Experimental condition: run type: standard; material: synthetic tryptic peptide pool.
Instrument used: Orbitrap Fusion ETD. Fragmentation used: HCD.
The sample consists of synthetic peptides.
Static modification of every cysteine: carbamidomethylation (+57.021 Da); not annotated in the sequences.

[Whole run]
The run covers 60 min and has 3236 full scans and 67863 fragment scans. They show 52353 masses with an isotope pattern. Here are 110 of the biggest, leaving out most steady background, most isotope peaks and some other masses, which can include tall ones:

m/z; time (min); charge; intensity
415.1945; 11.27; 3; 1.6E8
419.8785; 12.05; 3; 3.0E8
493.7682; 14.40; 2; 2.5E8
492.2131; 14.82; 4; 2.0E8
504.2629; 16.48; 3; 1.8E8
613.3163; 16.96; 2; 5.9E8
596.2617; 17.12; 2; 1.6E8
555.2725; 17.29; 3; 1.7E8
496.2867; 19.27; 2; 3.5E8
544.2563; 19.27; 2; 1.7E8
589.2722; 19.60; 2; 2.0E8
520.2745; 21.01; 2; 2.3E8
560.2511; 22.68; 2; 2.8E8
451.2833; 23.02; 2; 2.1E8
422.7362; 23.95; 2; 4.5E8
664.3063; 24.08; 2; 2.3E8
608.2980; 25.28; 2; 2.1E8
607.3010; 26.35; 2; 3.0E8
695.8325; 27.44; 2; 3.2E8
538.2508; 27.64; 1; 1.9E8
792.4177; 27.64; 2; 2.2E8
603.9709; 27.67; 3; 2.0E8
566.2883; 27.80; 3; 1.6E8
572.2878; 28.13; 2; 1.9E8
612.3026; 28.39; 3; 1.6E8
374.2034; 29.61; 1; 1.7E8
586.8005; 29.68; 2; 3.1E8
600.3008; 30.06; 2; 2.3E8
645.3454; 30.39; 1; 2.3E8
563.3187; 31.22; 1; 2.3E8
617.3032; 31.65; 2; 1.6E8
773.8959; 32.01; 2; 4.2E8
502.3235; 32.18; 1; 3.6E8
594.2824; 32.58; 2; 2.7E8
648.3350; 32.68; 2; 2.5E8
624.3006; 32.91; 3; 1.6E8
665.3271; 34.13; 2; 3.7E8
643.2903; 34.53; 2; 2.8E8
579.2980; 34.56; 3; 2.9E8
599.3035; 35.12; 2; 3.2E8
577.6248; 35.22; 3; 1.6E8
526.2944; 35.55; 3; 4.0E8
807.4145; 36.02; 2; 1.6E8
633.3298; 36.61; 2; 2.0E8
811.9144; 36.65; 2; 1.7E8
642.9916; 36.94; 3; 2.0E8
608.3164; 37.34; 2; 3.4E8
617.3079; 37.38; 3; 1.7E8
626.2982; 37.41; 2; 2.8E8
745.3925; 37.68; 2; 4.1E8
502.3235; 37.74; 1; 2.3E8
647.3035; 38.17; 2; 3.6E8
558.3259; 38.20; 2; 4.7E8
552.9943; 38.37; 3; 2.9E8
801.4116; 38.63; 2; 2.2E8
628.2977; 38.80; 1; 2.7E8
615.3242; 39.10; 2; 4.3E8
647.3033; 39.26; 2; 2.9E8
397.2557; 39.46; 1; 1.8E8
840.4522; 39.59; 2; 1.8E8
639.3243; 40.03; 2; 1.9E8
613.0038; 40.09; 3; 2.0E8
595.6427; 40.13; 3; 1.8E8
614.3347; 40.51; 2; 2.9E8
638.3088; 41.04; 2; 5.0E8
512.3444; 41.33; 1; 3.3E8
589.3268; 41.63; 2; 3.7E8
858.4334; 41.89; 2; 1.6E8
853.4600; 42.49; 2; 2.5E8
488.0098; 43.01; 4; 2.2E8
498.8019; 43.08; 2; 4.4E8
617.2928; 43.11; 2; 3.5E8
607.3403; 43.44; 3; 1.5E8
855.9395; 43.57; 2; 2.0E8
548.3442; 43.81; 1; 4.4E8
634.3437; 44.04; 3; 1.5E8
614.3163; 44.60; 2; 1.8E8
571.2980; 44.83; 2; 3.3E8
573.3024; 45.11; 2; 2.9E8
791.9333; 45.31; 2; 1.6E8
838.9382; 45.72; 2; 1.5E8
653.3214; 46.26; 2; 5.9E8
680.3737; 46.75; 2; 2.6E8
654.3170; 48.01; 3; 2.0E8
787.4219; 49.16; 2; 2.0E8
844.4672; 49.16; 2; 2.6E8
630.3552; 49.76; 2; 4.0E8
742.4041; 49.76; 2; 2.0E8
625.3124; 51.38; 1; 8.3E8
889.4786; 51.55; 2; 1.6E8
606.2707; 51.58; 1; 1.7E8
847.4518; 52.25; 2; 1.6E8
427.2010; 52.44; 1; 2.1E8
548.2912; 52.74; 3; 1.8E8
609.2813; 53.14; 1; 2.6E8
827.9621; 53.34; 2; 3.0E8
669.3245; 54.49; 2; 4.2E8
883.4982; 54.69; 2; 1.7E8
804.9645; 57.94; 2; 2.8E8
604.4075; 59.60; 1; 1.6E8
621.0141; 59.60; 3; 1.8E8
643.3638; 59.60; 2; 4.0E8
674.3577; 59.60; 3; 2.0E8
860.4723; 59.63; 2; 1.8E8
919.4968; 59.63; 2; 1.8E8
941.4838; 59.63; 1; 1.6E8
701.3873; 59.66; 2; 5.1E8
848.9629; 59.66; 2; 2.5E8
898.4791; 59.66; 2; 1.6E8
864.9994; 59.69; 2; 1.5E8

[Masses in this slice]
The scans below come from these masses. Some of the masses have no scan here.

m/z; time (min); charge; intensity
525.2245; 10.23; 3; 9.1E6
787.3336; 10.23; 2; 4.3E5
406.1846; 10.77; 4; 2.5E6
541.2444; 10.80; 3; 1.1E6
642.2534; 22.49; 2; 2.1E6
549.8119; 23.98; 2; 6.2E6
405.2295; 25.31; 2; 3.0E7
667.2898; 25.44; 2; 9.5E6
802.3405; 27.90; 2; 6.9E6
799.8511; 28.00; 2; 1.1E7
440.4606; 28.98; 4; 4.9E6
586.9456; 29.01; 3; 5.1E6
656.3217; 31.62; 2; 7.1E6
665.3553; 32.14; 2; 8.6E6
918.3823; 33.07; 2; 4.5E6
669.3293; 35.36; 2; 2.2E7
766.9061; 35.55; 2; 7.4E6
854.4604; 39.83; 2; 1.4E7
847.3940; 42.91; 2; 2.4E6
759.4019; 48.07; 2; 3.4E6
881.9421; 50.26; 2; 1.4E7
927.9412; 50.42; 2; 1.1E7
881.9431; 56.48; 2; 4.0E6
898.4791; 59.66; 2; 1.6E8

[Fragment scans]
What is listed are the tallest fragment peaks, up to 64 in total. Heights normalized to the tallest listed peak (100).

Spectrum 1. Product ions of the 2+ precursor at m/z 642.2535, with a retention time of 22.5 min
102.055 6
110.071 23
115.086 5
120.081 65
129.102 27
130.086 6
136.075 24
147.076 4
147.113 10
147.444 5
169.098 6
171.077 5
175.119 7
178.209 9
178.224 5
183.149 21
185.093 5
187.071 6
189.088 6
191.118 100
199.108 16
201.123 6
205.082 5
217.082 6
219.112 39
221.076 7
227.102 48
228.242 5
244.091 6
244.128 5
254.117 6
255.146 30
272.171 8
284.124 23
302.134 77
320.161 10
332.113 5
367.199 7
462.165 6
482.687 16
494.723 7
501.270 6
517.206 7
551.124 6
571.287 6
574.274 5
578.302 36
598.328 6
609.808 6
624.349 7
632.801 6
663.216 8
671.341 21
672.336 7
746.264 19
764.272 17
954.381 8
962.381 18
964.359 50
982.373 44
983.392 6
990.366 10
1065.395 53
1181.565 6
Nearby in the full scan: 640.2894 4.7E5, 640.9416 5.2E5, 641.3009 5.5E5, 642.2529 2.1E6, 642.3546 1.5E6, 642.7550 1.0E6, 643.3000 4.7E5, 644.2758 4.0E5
Peptide: AFTYDHSCPEG (99%)
Interpreted peaks: {"102.055": "E immonium", "110.071": "H immonium", "120.081": "F immonium", "136.075": "Y immonium", "187.071": "y2-H2O", "191.118": "a2", "199.108": "int(PE-CO)", "205.082": "y2", "219.112": "b2", "227.102": "int(PE)", "284.124": "y3-H2O", "302.134": "y3", "320.161": "b3", "462.165": "y4", "517.206": "int(TYDH)", "954.381": "a8", "964.359": "y8", "982.373": "b8", "983.392": "b8 isotope", "1065.395": "y9"}

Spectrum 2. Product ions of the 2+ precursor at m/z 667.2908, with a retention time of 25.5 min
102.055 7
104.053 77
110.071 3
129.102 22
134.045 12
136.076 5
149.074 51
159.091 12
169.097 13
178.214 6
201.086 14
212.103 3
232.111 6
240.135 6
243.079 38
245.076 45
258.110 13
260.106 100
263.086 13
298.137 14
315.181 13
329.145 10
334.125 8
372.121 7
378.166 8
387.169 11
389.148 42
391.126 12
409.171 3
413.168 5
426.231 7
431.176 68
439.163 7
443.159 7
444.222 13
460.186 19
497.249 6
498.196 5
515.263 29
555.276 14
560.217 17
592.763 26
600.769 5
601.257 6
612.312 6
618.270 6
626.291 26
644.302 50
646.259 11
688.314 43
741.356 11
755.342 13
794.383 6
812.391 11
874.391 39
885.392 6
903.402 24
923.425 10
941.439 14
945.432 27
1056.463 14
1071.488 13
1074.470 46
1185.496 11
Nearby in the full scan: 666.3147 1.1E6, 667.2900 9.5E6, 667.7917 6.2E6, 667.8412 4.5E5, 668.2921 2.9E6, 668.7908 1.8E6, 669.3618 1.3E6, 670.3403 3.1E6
Peptide: MQEAWKEPAED (99%)
Interpreted peaks: {"102.055": "E immonium", "104.053": "M immonium", "134.045": "y1", "159.091": "W immonium", "169.097": "int(PA)", "201.086": "int(EA)", "232.111": "a2", "243.079": "b2-NH3", "245.076": "y2-H2O", "258.110": "int(QE)", "260.106": "b2", "263.086": "y2", "298.137": "int(EPA)", "315.181": "int(WK)", "329.145": "int(QEA)", "334.125": "y3", "372.121": "b3-NH3", "387.169": "int(EAW)", "389.148": "b3", "413.168": "y4-H2O", "426.231": "int(KEPA)", "431.176": "y4", "443.159": "b4-NH3", "444.222": "int(WKE)", "460.186": "b4", "515.263": "int(EAWK)", "560.217": "y5", "592.763": "y10-H2O^2+", "600.769": "b10^2+", "618.270": "a5", "646.259": "b5", "688.314": "y6", "874.391": "y7", "885.392": "b7-H2O", "903.402": "b7", "945.432": "y8", "1056.463": "y9-H2O", "1071.488": "b9", "1074.470": "y9", "1185.496": "y10-NH3"}

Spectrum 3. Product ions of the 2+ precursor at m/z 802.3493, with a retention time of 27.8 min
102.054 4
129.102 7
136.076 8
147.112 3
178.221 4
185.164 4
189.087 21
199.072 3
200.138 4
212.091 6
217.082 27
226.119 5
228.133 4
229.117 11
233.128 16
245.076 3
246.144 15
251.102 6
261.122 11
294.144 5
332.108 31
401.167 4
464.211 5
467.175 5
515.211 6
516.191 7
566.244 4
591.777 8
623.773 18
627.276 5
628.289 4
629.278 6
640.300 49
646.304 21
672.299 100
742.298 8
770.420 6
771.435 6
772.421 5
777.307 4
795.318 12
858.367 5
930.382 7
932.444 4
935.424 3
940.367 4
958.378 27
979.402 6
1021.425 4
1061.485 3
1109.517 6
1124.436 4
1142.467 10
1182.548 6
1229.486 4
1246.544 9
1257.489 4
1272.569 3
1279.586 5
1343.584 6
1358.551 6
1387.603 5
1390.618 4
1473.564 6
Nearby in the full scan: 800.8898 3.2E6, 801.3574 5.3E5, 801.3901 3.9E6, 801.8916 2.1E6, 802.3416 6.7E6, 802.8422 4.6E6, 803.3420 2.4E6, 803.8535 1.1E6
Peptide: SEDYGKDYPSSENL (90%)
Interpreted peaks: {"102.054": "E immonium", "136.076": "Y immonium", "189.087": "a2", "199.072": "b2-H2O", "217.082": "b2", "228.133": "y2-H2O", "229.117": "y2-NH3", "246.144": "y2", "332.108": "b3", "401.167": "int(PSSE)", "464.211": "int(DYGK)", "515.211": "int(PSSEN)", "628.289": "y6-H2O", "629.278": "y6-NH3", "646.304": "y6", "777.307": "b7-H2O", "795.318": "b7", "930.382": "a8", "940.367": "b8-H2O", "958.378": "b8", "1109.517": "y10", "1124.436": "b10-H2O", "1142.467": "b10", "1229.486": "b11", "1272.569": "y11", "1358.551": "b12", "1387.603": "y12"}

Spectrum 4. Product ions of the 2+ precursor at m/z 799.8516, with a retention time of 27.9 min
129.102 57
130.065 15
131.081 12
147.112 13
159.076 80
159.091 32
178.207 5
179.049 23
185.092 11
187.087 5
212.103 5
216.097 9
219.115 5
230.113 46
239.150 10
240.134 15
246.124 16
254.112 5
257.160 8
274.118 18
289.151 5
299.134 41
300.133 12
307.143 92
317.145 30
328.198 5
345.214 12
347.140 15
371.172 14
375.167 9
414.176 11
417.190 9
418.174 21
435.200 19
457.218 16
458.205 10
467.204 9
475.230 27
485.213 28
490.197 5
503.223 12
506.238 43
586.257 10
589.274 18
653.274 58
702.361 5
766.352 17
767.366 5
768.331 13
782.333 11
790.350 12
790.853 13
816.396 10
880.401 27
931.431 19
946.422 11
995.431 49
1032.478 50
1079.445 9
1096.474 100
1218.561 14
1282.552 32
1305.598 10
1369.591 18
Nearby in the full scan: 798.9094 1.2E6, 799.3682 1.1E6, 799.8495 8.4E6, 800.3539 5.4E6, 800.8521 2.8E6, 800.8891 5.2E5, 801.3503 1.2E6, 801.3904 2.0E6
Peptide: TGASWTDNIM[+15.9949]AQKC (99%)
Interpreted peaks: {"131.081": "a2", "159.076": "b2", "159.091": "W immonium", "179.049": "y1", "212.103": "b3-H2O", "216.097": "int(GAS)", "230.113": "b3", "246.124": "int(SW-CO)", "257.160": "int(QK)", "274.118": "int(SW)", "289.151": "a4", "299.134": "b4-H2O", "300.133": "b4-H2O isotope", "307.143": "y2", "317.145": "b4", "328.198": "int(AQK)", "347.140": "int(M[+15.9949]AQ)", "375.167": "int(SWT)", "417.190": "y3-H2O", "418.174": "y3-NH3", "435.200": "y3", "475.230": "a5", "485.213": "b5-H2O", "490.197": "int(SWTD)", "503.223": "b5", "506.238": "y4", "586.257": "b6-H2O", "589.274": "y5-CH4SO", "653.274": "y5", "702.361": "y6-CH4SO", "766.352": "y6", "767.366": "y6 isotope", "816.396": "y7-CH4SO", "880.401": "y7", "931.431": "y8-CH4SO", "946.422": "b9", "995.431": "y8", "1032.478": "y9-CH4SO", "1079.445": "y9-NH3", "1096.474": "y9", "1218.561": "y10-CH4SO", "1282.552": "y10", "1305.598": "y11-CH4SO", "1369.591": "y11"}

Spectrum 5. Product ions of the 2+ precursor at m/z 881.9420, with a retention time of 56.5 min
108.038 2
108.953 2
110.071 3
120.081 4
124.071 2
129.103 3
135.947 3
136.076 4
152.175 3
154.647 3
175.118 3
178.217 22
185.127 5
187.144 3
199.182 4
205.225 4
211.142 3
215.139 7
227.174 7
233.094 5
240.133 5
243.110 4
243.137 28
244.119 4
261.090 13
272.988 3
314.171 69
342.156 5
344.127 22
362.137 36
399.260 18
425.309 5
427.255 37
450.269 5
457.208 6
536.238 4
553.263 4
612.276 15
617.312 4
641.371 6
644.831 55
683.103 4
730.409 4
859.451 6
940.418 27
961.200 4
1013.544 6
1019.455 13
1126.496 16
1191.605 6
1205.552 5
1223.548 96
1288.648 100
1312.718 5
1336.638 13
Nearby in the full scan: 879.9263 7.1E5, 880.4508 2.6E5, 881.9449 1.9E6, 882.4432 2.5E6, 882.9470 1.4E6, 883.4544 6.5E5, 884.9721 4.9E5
Peptide: IEAILPWGPTDIDHW (99%)
Interpreted peaks: {"110.071": "H immonium", "185.127": "int(AI)", "199.182": "int(IL-CO)", "211.142": "int(LP)", "215.139": "a2", "227.174": "int(IL)", "243.137": "b2", "314.171": "b3", "342.156": "y2", "399.260": "a4", "427.255": "b4", "612.276": "y10^2+", "940.418": "y8", "1126.496": "y9", "1223.548": "y10", "1336.638": "y11"}

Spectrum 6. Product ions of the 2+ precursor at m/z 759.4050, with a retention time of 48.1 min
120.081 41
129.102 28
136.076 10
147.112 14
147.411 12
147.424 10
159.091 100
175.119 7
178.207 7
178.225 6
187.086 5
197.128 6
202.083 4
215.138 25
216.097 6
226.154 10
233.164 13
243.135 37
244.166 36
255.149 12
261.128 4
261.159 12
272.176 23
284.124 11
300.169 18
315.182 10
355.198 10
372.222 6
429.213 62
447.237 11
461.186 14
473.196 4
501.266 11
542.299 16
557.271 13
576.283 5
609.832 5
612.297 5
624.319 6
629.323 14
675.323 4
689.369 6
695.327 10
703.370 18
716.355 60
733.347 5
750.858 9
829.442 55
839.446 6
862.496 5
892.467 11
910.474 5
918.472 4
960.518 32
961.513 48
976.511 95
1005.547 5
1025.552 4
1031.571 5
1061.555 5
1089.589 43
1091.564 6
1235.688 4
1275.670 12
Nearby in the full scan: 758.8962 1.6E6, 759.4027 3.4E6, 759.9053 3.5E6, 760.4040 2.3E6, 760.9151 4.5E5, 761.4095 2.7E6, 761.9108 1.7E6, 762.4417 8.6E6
Peptide: LEWLFISQEQPK (99%)
Interpreted peaks: {"120.081": "F immonium", "129.102": "y1-H2O", "147.112": "y1", "159.091": "W immonium", "215.138": "a2", "216.097": "int(SQ)", "226.154": "y2-H2O", "233.164": "int(LF-CO)", "243.135": "b2", "244.166": "y2", "261.159": "int(LF)", "272.176": "int(WL-CO)", "300.169": "int(WL)", "355.198": "y3-NH3", "372.222": "y3", "429.213": "b3", "447.237": "int(WLF)", "473.196": "int(SQEQ)", "501.266": "y4", "542.299": "b4", "576.283": "int(EWLF)", "612.297": "y5-NH3", "629.323": "y5", "689.369": "b5", "716.355": "y6", "829.442": "y7", "976.511": "y8", "1089.589": "y9", "1275.670": "y10"}

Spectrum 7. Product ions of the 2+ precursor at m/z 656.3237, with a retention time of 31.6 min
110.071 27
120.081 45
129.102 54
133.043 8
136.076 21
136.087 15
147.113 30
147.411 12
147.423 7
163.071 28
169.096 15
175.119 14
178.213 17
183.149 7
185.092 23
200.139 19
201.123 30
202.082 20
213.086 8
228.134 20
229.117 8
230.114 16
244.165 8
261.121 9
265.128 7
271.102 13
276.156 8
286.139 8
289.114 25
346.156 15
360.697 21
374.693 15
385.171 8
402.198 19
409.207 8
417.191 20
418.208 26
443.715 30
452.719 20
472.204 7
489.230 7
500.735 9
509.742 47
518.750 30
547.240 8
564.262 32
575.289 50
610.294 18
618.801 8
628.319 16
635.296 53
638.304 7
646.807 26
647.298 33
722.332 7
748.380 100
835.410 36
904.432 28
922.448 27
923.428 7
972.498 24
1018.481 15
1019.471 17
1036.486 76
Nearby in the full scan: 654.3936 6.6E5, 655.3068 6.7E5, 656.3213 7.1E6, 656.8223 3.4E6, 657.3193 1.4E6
Peptide: CGKAFAISSNLSG (99%)
Interpreted peaks: {"120.081": "F immonium", "133.043": "a1", "163.071": "y2", "200.139": "int(KA)", "201.123": "int(IS)", "202.082": "int(SN)", "228.134": "int(NL)", "271.102": "int(SSN-H2O)", "276.156": "y3", "289.114": "int(SSN)", "346.156": "b3", "374.693": "b7^2+", "402.198": "int(ISSN)", "409.207": "b8-H2O^2+", "417.191": "b4", "418.208": "b8^2+", "452.719": "b9-H2O^2+", "509.742": "b10-H2O^2+", "518.750": "b10^2+", "547.240": "b5-NH3", "564.262": "b5", "575.289": "b11^2+", "610.294": "b12-NH3^2+", "618.801": "b12^2+", "635.296": "b6", "748.380": "b7", "835.410": "b8", "904.432": "b9-H2O", "922.448": "b9", "1018.481": "b10-H2O", "1019.471": "b10-NH3", "1036.486": "b10"}

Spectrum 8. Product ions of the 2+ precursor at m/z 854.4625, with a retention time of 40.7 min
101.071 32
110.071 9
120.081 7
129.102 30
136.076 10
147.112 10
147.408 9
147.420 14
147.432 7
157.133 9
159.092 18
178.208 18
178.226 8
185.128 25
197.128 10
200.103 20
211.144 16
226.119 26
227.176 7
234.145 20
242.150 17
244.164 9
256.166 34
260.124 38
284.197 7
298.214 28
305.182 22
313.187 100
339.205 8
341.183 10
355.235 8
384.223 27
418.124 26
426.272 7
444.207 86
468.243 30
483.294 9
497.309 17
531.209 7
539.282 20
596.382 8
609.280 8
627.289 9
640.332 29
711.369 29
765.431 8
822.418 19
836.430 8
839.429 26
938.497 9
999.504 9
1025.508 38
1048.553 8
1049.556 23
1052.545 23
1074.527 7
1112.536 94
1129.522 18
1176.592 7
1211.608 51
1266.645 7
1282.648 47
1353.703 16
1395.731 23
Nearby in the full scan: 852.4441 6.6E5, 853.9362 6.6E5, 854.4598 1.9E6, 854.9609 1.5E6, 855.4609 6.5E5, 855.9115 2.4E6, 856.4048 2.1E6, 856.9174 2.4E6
Peptide: IAQLAVSWQATAYASK (90%)
Interpreted peaks: {"101.071": "Q immonium", "129.102": "y1-H2O", "136.076": "Y immonium", "147.112": "y1", "157.133": "a2", "159.092": "W immonium", "185.128": "b2", "200.103": "int(AQ)", "234.145": "y2", "242.150": "int(QL)", "284.197": "int(LAV)", "305.182": "y3", "313.187": "b3", "384.223": "int(AQLA)", "426.272": "b4", "468.243": "y4", "497.309": "b5", "539.282": "y5", "596.382": "b6", "640.332": "y6", "711.369": "y7", "839.429": "y8", "1025.508": "y9", "1112.536": "y10", "1211.608": "y11", "1282.648": "y12", "1395.731": "y13"}
Another precursor seems to contribute: GVVVSTINFSTNVTAAK/2 at m/z 854.47, with b3 256.166, b4 355.235, y9 938.497, y10 1052.545, y13 1353.703

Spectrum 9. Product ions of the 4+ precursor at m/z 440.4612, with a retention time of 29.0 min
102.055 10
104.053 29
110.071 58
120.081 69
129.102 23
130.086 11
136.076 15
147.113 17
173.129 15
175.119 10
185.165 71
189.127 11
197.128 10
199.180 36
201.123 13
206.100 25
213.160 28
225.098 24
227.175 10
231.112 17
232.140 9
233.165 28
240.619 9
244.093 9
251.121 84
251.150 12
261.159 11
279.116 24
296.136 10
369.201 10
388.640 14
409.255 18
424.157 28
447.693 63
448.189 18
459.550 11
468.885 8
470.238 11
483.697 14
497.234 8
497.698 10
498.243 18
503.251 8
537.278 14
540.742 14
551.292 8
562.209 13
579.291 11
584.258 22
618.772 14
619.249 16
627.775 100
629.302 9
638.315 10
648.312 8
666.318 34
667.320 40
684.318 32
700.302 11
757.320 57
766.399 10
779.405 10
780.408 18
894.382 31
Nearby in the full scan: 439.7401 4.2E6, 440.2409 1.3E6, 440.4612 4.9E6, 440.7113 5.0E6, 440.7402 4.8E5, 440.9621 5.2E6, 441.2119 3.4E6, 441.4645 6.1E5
Peptide: MFLISSSVHGSDEHGR (99%)
Interpreted peaks: {"102.055": "E immonium", "104.053": "M immonium", "110.071": "H immonium", "120.081": "F immonium", "173.129": "int(IS-CO)", "175.119": "y1", "199.180": "int(LI-CO)", "201.123": "int(IS)", "227.175": "int(LI)", "232.140": "y2", "233.165": "int(FL-CO)", "240.619": "y4-H2O^2+", "251.121": "a2", "261.159": "int(FL)", "279.116": "b2", "369.201": "y3", "447.693": "y8^2+", "448.189": "y8^2+ isotope", "497.234": "y9^2+", "498.243": "y4", "540.742": "y10^2+", "584.258": "y11^2+", "618.772": "y12-H2O^2+", "627.775": "y12^2+", "684.318": "y13^2+", "700.302": "y6", "757.320": "y7", "894.382": "y8"}

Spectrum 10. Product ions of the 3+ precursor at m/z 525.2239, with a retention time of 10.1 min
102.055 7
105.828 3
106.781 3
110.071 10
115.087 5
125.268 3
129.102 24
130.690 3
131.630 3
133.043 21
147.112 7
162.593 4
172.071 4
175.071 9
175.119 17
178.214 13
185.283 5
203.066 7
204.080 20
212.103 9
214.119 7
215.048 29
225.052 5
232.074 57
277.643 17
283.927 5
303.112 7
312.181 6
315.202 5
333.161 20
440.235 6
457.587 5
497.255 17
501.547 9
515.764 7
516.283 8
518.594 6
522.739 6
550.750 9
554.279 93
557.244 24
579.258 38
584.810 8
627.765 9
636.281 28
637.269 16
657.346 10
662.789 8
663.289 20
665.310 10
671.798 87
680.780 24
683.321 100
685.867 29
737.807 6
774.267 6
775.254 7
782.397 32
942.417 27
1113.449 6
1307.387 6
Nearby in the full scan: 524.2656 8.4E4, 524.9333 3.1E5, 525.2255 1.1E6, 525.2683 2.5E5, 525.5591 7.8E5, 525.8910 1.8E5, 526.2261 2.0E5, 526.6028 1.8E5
Peptide: ACANGGTCVEGGGAHR (99%)
Interpreted peaks: {"102.055": "E immonium", "110.071": "H immonium", "133.043": "C(cam) immonium", "172.071": "int(NG)", "175.119": "y1", "204.080": "a2", "232.074": "b2", "277.643": "y6^2+", "303.112": "b3", "312.181": "y2", "333.161": "y7-H2O^2+", "440.235": "y4", "497.255": "y5", "501.547": "y15^3+", "550.750": "y11^2+", "554.279": "y6", "579.258": "y12^2+", "627.765": "y13-NH3^2+", "636.281": "y13^2+", "662.789": "y14-H2O^2+", "663.289": "y14-NH3^2+", "665.310": "y7-H2O", "671.798": "y14^2+", "683.321": "y7", "774.267": "b8-H2O", "775.254": "b8-NH3", "942.417": "y9"}

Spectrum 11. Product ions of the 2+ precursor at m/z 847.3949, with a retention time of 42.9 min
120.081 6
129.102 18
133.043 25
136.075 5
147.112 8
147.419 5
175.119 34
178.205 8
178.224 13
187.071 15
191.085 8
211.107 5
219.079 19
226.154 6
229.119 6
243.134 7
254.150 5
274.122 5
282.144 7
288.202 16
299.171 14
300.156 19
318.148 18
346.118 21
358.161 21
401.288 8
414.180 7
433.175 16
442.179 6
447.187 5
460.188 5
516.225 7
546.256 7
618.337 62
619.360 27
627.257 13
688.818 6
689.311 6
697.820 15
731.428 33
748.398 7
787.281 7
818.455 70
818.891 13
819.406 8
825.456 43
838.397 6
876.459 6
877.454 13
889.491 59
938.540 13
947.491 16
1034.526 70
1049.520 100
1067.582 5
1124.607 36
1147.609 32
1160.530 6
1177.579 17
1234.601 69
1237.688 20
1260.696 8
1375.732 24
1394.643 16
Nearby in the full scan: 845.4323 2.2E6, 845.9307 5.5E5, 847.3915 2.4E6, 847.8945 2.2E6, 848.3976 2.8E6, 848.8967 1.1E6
Peptide: EGLCGQCASLGCLLR (99%)
Interpreted peaks: {"133.043": "C(cam) immonium", "175.119": "y1", "187.071": "b2", "274.122": "int(LC)", "282.144": "b3-H2O", "288.202": "y2", "300.156": "b3", "346.118": "int(CGQ)", "401.288": "y3", "442.179": "b4-H2O", "460.188": "b4", "618.337": "y5", "627.257": "b6-H2O", "688.818": "y12-H2O^2+", "689.311": "y12-NH3^2+", "697.820": "y12^2+", "731.428": "y6", "787.281": "b7-H2O", "818.455": "y7", "889.491": "y8", "1049.520": "y9", "1177.579": "y10", "1234.601": "y11", "1394.643": "y12"}
Another precursor seems to contribute: M[+15.9949]AVDLLSAQEPVTFR/2 at m/z 846.94, with b2 219.079, b3 318.148, b4 433.175, b5 546.256, y5 619.360, y6 748.398, y7 876.459, y8 947.491, y9 1034.526, y10 1147.609, y11 1260.696, y12 1375.732

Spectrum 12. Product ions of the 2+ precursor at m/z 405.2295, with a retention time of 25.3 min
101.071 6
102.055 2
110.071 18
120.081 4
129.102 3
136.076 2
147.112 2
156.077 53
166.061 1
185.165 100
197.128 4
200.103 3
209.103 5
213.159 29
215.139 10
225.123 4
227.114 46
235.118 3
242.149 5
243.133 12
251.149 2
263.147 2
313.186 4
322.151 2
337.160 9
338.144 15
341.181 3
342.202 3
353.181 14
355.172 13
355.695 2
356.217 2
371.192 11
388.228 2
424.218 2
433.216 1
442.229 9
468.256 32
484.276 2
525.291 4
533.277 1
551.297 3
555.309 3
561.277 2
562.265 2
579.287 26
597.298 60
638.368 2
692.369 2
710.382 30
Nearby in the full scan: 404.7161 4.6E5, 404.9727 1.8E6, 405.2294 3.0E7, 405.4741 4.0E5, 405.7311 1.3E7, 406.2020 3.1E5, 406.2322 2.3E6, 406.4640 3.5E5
Peptide: VLELQAH (99%)
Interpreted peaks: {"101.071": "Q immonium", "102.055": "E immonium", "110.071": "H immonium", "156.077": "y1", "185.165": "a2", "200.103": "int(QA)", "209.103": "y2-H2O", "213.159": "b2", "215.139": "int(LE-CO)", "225.123": "int(LE-H2O)", "227.114": "y2", "242.149": "int(LQ)", "243.133": "int(LE)", "313.186": "int(LQA)", "337.160": "y3-H2O", "338.144": "y3-NH3", "342.202": "b3", "353.181": "int(ELQ-H2O)", "355.172": "y3", "355.695": "y6^2+", "356.217": "int(LEL)", "371.192": "int(ELQ)", "442.229": "int(ELQA)", "468.256": "y4", "484.276": "int(LELQ)", "579.287": "y5-H2O", "597.298": "y5", "692.369": "y6-H2O", "710.382": "y6"}

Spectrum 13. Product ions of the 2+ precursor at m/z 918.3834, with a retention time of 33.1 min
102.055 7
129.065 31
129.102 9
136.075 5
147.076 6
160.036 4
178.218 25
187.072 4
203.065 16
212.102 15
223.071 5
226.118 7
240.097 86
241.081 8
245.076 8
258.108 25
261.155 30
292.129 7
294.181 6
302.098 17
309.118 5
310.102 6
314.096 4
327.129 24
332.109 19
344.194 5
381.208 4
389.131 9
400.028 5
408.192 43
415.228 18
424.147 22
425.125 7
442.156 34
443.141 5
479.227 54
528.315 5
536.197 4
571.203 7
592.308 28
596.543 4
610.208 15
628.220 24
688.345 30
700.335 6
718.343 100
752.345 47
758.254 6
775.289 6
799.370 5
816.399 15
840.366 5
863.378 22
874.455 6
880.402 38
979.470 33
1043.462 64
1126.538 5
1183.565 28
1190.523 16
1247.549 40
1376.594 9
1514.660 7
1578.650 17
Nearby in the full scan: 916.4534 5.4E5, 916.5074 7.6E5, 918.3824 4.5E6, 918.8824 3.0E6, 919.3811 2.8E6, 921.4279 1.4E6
Peptide: EQSDEGFYQCLAM[+15.9949]NK (99%)
Interpreted peaks: {"102.055": "a1", "129.102": "y1-H2O", "136.075": "Y immonium", "187.072": "int(EG)", "203.065": "int(SD)", "240.097": "b2-H2O", "241.081": "b2-NH3", "245.076": "int(DE)", "258.108": "b2", "261.155": "y2", "292.129": "int(YQ)", "302.098": "int(DEG)", "314.096": "int(SDE-H2O)", "327.129": "b3-H2O", "332.109": "int(SDE)", "344.194": "y3-CH4SO", "389.131": "int(SDEG)", "408.192": "y3", "415.228": "y4-CH4SO", "442.156": "b4-H2O", "443.141": "b4-NH3", "479.227": "y4", "528.315": "y5-CH4SO", "571.203": "b5-H2O", "592.308": "y5", "628.220": "b6-H2O", "688.345": "y6-CH4SO", "752.345": "y6", "775.289": "b7-H2O", "816.399": "y7-CH4SO", "863.378": "y7-NH3", "880.402": "y7", "979.470": "y8-CH4SO", "1043.462": "y8", "1126.538": "y9-CH4SO", "1183.565": "y10-CH4SO", "1190.523": "y9", "1247.549": "y10", "1376.594": "y11", "1514.660": "y13-CH4SO", "1578.650": "y13"}

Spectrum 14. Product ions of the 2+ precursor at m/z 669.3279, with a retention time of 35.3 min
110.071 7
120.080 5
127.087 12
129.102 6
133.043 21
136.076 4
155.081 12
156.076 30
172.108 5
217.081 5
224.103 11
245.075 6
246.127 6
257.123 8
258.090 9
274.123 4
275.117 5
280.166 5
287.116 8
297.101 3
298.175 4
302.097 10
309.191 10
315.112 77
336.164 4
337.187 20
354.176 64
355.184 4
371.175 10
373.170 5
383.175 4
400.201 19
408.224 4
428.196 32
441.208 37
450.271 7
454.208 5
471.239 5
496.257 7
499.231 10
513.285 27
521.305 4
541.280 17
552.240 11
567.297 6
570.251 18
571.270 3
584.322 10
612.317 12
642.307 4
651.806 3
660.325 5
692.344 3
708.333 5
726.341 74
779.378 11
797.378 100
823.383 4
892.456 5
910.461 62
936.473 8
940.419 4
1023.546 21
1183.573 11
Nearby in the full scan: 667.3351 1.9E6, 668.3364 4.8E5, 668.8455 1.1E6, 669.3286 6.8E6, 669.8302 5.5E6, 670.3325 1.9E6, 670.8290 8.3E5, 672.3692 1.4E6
Peptide: GPCLLAGVESPTH (99%)
Interpreted peaks: {"110.071": "H immonium", "127.087": "a2", "133.043": "C(cam) immonium", "155.081": "b2", "156.076": "y1", "217.081": "int(ES)", "246.127": "int(CL-CO)", "257.123": "y2", "258.090": "int(PC)", "274.123": "int(CL)", "287.116": "a3", "297.101": "b3-H2O", "315.112": "b3", "336.164": "y3-H2O", "354.176": "y3", "355.184": "y3 isotope", "371.175": "int(PCL)", "373.170": "int(GVES)", "400.201": "a4", "428.196": "b4", "441.208": "y4", "513.285": "a5", "541.280": "b5", "552.240": "y5-H2O", "570.251": "y5", "584.322": "a6", "612.317": "b6", "660.325": "precursor-H2O^2+", "708.333": "y7-H2O", "726.341": "y7", "797.378": "y8", "892.456": "y9-H2O", "910.461": "y9", "1023.546": "y10", "1183.573": "y11"}

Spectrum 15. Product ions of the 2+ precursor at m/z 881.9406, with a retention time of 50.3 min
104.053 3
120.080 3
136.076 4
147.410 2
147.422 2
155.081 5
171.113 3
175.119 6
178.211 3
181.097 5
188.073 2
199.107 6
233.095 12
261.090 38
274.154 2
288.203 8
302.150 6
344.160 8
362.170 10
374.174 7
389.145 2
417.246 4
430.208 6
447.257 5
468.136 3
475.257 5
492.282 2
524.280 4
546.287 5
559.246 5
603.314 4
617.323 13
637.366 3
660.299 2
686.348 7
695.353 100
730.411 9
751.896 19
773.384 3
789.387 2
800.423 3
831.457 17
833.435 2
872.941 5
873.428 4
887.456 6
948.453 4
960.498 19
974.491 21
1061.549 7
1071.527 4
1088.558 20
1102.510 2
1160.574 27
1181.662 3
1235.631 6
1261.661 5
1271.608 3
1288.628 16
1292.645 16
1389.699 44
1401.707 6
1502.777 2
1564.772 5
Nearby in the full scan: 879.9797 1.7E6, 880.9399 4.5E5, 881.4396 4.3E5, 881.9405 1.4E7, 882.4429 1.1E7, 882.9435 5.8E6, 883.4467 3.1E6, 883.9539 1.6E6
Peptide: PTYLQWSSYLSYVR (99%)
Interpreted peaks: {"136.076": "Y immonium", "171.113": "a2", "175.119": "y1", "181.097": "b2-H2O", "199.107": "b2", "344.160": "b3-H2O", "362.170": "b3", "447.257": "a4", "475.257": "b4", "524.280": "y4", "603.314": "b5", "637.366": "y5", "789.387": "b6", "800.423": "y6", "872.941": "precursor-H2O^2+", "873.428": "precursor-NH3^2+", "887.456": "y7", "974.491": "y8", "1160.574": "y9", "1271.608": "y10-NH3", "1288.628": "y10", "1401.707": "y11", "1564.772": "y12"}

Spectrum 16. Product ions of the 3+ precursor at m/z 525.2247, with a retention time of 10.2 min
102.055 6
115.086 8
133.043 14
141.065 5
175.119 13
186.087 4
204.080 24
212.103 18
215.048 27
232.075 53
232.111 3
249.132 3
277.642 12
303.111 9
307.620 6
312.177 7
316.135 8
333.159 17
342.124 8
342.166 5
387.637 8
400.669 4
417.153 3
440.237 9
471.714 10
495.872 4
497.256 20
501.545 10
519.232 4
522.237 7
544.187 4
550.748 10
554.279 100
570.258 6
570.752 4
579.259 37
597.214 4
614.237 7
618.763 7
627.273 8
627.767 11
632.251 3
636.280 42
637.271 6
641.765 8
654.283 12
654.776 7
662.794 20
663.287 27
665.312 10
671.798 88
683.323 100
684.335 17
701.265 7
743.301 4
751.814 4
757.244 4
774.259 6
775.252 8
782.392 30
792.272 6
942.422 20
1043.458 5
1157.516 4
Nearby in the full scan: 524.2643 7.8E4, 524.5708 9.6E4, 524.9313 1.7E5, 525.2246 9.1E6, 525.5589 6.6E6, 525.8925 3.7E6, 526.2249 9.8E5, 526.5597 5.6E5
The same precursor as scan 10 and at about the same time. Shared peaks include that scan's y6^2+, y7, y9, y11^2+, y12^2+, y13^2+, y14^2+ and y15^3+.
Peptide: ACANGGTCVEGGGAHR (99%)
Interpreted peaks: {"102.055": "E immonium", "133.043": "C(cam) immonium", "175.119": "y1", "186.087": "int(AN)", "204.080": "a2", "232.075": "b2", "249.132": "y5^2+", "277.642": "y6^2+", "303.111": "b3", "312.177": "y2", "333.159": "y7-H2O^2+", "342.166": "y7^2+", "417.153": "b4", "440.237": "y4", "471.714": "y9^2+", "497.256": "y5", "501.545": "y15^3+", "522.237": "y10^2+", "550.748": "y11^2+", "554.279": "y6", "570.258": "y12-H2O^2+", "570.752": "y12-NH3^2+", "579.259": "y12^2+", "614.237": "b7-H2O", "627.273": "y13-H2O^2+", "627.767": "y13-NH3^2+", "632.251": "b7", "636.280": "y13^2+", "662.794": "y14-H2O^2+", "663.287": "y14-NH3^2+", "665.312": "y7-H2O", "671.798": "y14^2+", "683.323": "y7", "684.335": "y7 isotope", "743.301": "y15-NH3^2+", "751.814": "y15^2+", "774.259": "b8-H2O", "775.252": "b8-NH3", "782.392": "y8", "792.272": "b8", "942.422": "y9", "1043.458": "y10", "1157.516": "y12"}

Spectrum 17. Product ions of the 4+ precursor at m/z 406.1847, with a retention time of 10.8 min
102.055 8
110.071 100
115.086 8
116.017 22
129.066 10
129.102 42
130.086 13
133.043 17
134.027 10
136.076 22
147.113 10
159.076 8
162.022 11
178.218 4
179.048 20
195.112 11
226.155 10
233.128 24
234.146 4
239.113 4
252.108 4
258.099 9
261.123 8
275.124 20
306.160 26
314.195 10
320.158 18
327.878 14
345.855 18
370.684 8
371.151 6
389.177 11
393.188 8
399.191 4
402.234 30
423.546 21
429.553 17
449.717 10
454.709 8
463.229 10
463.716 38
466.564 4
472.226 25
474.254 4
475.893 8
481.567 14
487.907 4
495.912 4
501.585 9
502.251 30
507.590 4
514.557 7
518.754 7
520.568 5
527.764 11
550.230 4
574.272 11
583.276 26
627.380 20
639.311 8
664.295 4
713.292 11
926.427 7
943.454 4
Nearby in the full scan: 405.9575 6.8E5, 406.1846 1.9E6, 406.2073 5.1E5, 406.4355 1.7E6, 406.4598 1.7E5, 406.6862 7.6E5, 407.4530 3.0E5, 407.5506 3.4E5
Peptide: HHNIHTGEKPYEC (99%)
Interpreted peaks: {"102.055": "E immonium", "110.071": "H immonium", "133.043": "C(cam) immonium", "136.076": "Y immonium", "179.048": "y1", "275.124": "b2", "320.158": "b5^2+", "370.684": "b6^2+", "371.151": "b3-H2O", "399.191": "b7^2+", "454.709": "b8-H2O^2+", "463.716": "b8^2+", "474.254": "a4", "502.251": "b4", "518.754": "b9-H2O^2+", "527.764": "b9^2+", "639.311": "b5", "926.427": "b8"}

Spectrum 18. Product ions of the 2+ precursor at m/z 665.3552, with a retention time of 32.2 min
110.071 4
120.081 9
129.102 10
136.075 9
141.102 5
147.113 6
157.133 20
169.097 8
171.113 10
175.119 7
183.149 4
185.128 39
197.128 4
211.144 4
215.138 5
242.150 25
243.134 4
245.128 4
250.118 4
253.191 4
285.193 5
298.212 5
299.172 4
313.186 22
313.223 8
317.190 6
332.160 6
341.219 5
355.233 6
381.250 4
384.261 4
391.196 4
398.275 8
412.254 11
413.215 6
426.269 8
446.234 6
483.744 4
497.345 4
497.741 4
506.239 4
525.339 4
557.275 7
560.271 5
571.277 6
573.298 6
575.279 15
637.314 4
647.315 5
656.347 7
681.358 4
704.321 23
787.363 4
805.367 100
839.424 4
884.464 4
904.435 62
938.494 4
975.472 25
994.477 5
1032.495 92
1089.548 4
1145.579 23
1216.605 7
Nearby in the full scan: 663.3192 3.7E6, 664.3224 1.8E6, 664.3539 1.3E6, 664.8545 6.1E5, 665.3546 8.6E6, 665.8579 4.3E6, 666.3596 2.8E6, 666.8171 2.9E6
Peptide: LALGAVTEEEAAR (99%)
Interpreted peaks: {"157.133": "a2", "171.113": "int(LG)", "175.119": "y1", "185.128": "b2", "242.150": "int(ALG)", "298.212": "b3", "313.186": "int(ALGA)", "317.190": "y3", "341.219": "int(LGAV)", "355.233": "b4", "398.275": "a5", "426.269": "b5", "446.234": "y4", "497.345": "a6", "525.339": "b6", "573.298": "y11^2+", "575.279": "y5", "656.347": "precursor-H2O^2+", "704.321": "y6", "787.363": "y7-H2O", "805.367": "y7", "884.464": "b9", "904.435": "y8", "975.472": "y9", "1032.495": "y10", "1145.579": "y11", "1216.605": "y12"}

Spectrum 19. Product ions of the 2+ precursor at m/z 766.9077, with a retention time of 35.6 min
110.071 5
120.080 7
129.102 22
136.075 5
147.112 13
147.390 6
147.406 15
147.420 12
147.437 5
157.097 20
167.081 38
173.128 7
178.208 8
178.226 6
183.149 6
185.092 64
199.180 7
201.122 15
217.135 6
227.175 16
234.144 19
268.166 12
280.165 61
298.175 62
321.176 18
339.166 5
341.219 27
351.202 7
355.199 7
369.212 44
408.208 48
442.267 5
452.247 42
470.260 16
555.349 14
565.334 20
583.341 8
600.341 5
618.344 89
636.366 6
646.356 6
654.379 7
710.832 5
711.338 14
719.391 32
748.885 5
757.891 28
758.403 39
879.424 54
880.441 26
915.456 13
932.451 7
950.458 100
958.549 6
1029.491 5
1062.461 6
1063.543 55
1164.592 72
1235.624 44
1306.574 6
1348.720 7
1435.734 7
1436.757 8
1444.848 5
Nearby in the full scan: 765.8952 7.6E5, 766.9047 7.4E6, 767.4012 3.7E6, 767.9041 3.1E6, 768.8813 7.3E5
Peptide: PSLATLACTPISSSK (90%)
Interpreted peaks: {"129.102": "y1-H2O", "147.112": "y1", "157.097": "a2", "167.081": "b2-H2O", "173.128": "int(SL-CO)", "185.092": "b2", "201.122": "int(SL)", "234.144": "y2", "280.165": "b3-H2O", "298.175": "b3", "321.176": "y3", "341.219": "a4", "351.202": "b4-H2O", "369.212": "b4", "408.208": "y4", "442.267": "a5", "452.247": "b5-H2O", "470.260": "b5", "555.349": "a6", "565.334": "b6-H2O", "583.341": "b6", "618.344": "y6", "636.366": "b7-H2O", "654.379": "b7", "719.391": "y7", "757.891": "precursor-H2O^2+", "758.403": "precursor-H2O^2+ isotope", "879.424": "y8", "880.441": "y8 isotope", "915.456": "b9", "932.451": "y9-H2O", "950.458": "y9", "1063.543": "y10", "1164.592": "y11", "1235.624": "y12", "1348.720": "y13", "1435.734": "y14", "1436.757": "y14 isotope"}

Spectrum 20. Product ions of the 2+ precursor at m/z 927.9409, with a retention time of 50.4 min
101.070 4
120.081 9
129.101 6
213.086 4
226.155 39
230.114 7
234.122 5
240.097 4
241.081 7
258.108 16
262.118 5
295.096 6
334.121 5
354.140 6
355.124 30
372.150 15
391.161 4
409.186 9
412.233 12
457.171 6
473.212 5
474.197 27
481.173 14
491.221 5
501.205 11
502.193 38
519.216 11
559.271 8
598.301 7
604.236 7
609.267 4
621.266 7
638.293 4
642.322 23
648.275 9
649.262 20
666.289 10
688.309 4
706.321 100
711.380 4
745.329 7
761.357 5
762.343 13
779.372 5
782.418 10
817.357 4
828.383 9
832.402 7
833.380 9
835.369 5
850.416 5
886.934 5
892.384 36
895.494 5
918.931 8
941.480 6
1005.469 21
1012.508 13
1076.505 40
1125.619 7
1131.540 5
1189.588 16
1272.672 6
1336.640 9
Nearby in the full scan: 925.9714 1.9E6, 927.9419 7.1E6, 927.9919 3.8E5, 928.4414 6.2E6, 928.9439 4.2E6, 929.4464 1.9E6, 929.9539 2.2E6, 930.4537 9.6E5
Peptide: QENFFIALGEPKWM[+15.9949]E (99%)
Interpreted peaks: {"101.070": "a1", "120.081": "F immonium", "226.155": "int(PK)", "230.114": "a2", "234.122": "int(NF-CO)", "240.097": "b2-H2O", "241.081": "b2-NH3", "258.108": "b2", "262.118": "int(NF)", "295.096": "y2", "334.121": "int(WM[+15.9949])", "354.140": "b3-H2O", "355.124": "b3-NH3", "372.150": "b3", "391.161": "int(ENF)", "409.186": "int(NFF)", "412.233": "int(PKW)", "481.173": "y3", "491.221": "a4", "501.205": "b4-H2O", "502.193": "b4-NH3", "519.216": "b4", "559.271": "int(PKWM[+15.9949])", "609.267": "y4", "638.293": "a5", "642.322": "y5-CH4SO", "648.275": "b5-H2O", "649.262": "b5-NH3", "666.289": "b5", "688.309": "y5-H2O", "706.321": "y5", "761.357": "b6-H2O", "762.343": "b6-NH3", "779.372": "b6", "817.357": "y6-H2O", "828.383": "y7-CH4SO", "832.402": "b7-H2O", "833.380": "b7-NH3", "835.369": "y6", "850.416": "b7", "892.384": "y7", "918.931": "precursor-H2O^2+", "941.480": "y8-CH4SO", "1005.469": "y8", "1012.508": "y9-CH4SO", "1076.505": "y9", "1131.540": "b10-H2O", "1189.588": "y10", "1272.672": "y11-CH4SO"}

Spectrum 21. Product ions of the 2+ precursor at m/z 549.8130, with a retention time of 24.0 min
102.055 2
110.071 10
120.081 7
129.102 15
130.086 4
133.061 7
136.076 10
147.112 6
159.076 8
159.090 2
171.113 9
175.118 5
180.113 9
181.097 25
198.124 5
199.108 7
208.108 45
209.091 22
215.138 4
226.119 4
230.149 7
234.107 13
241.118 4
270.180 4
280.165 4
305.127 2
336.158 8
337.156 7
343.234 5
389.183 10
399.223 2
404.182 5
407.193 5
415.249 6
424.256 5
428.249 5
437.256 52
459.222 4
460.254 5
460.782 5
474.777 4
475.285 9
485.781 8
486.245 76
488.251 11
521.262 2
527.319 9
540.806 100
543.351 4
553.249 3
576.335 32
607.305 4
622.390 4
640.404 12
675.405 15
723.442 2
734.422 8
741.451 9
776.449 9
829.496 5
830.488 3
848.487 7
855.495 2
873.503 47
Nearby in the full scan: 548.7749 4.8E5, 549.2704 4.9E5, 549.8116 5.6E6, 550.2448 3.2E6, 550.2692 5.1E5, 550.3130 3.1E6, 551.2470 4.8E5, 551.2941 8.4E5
Peptide: QPPTVTKITGG (99%)
Interpreted peaks: {"133.061": "y2", "159.076": "int(TG)", "171.113": "int(PT-CO)", "181.097": "int(PT-H2O)", "198.124": "a2", "199.108": "int(PT)", "208.108": "b2-H2O", "209.091": "b2-NH3", "215.138": "int(IT)", "226.119": "b2", "230.149": "int(TK)", "234.107": "y3", "343.234": "int(TKI)", "399.223": "int(PTVT)", "407.193": "b4-NH3", "424.256": "b8-H2O^2+", "428.249": "y9-H2O^2+", "437.256": "y9^2+", "474.777": "b9-H2O^2+", "475.285": "y5", "485.781": "y10^2+", "527.319": "int(PTVTK)", "540.806": "precursor-H2O^2+", "576.335": "y6", "607.305": "b6-NH3", "640.404": "int(PTVTKI)", "675.405": "y7", "734.422": "b7-H2O", "776.449": "y8", "848.487": "b8-NH3", "855.495": "y9-H2O", "873.503": "y9"}

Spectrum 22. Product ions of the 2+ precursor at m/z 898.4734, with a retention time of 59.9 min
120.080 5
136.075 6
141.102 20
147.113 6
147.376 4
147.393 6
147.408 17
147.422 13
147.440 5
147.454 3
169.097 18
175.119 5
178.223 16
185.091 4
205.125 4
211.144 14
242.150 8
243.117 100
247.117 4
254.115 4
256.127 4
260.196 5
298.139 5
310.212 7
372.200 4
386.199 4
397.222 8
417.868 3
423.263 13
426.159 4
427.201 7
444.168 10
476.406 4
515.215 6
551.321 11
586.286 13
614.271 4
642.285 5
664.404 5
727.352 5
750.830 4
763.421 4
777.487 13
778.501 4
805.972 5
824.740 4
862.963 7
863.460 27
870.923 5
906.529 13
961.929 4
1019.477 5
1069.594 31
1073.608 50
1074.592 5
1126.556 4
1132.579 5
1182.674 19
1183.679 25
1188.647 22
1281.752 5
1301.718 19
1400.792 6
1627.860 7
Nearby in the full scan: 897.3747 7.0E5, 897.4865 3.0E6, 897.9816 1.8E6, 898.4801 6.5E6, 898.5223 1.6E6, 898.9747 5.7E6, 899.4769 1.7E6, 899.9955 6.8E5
Peptide: APSSGDVLYELLQYIK (90%)
Interpreted peaks: {"136.075": "Y immonium", "141.102": "a2", "147.113": "y1", "169.097": "b2", "256.127": "b3", "260.196": "y2", "423.263": "y3", "444.168": "int(PSSGD)", "515.215": "b6", "551.321": "y4", "586.286": "a7", "614.271": "b7", "664.404": "y5", "727.352": "b8", "777.487": "y6", "778.501": "y6 isotope", "862.963": "y15^2+", "906.529": "y7", "1019.477": "b10", "1069.594": "y8", "1132.579": "b11", "1182.674": "y9", "1183.679": "y9 isotope", "1281.752": "y10", "1627.860": "y14"}

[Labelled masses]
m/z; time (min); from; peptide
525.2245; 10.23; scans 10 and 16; ACANGGTCVEGGGAHR
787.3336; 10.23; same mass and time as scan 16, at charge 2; ACANGGTCVEGGGAHR
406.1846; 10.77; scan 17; HHNIHTGEKPYEC
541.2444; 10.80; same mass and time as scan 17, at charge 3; HHNIHTGEKPYEC
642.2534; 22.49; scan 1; AFTYDHSCPEG
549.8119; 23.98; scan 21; QPPTVTKITGG
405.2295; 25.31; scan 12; VLELQAH
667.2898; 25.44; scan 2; MQEAWKEPAED
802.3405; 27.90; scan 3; SEDYGKDYPSSENL
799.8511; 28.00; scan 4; TGASWTDNIM[+15.9949]AQKC
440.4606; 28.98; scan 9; MFLISSSVHGSDEHGR
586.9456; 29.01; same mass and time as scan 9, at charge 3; MFLISSSVHGSDEHGR
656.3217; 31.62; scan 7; CGKAFAISSNLSG
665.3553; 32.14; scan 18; LALGAVTEEEAAR
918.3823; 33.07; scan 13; EQSDEGFYQCLAM[+15.9949]NK
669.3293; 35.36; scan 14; GPCLLAGVESPTH
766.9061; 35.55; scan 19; PSLATLACTPISSSK
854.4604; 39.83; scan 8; IAQLAVSWQATAYASK
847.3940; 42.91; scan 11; EGLCGQCASLGCLLR
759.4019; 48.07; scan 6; LEWLFISQEQPK
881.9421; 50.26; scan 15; PTYLQWSSYLSYVR
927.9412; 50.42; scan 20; QENFFIALGEPKWM[+15.9949]E
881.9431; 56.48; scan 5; IEAILPWGPTDIDHW
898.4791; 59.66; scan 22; APSSGDVLYELLQYIK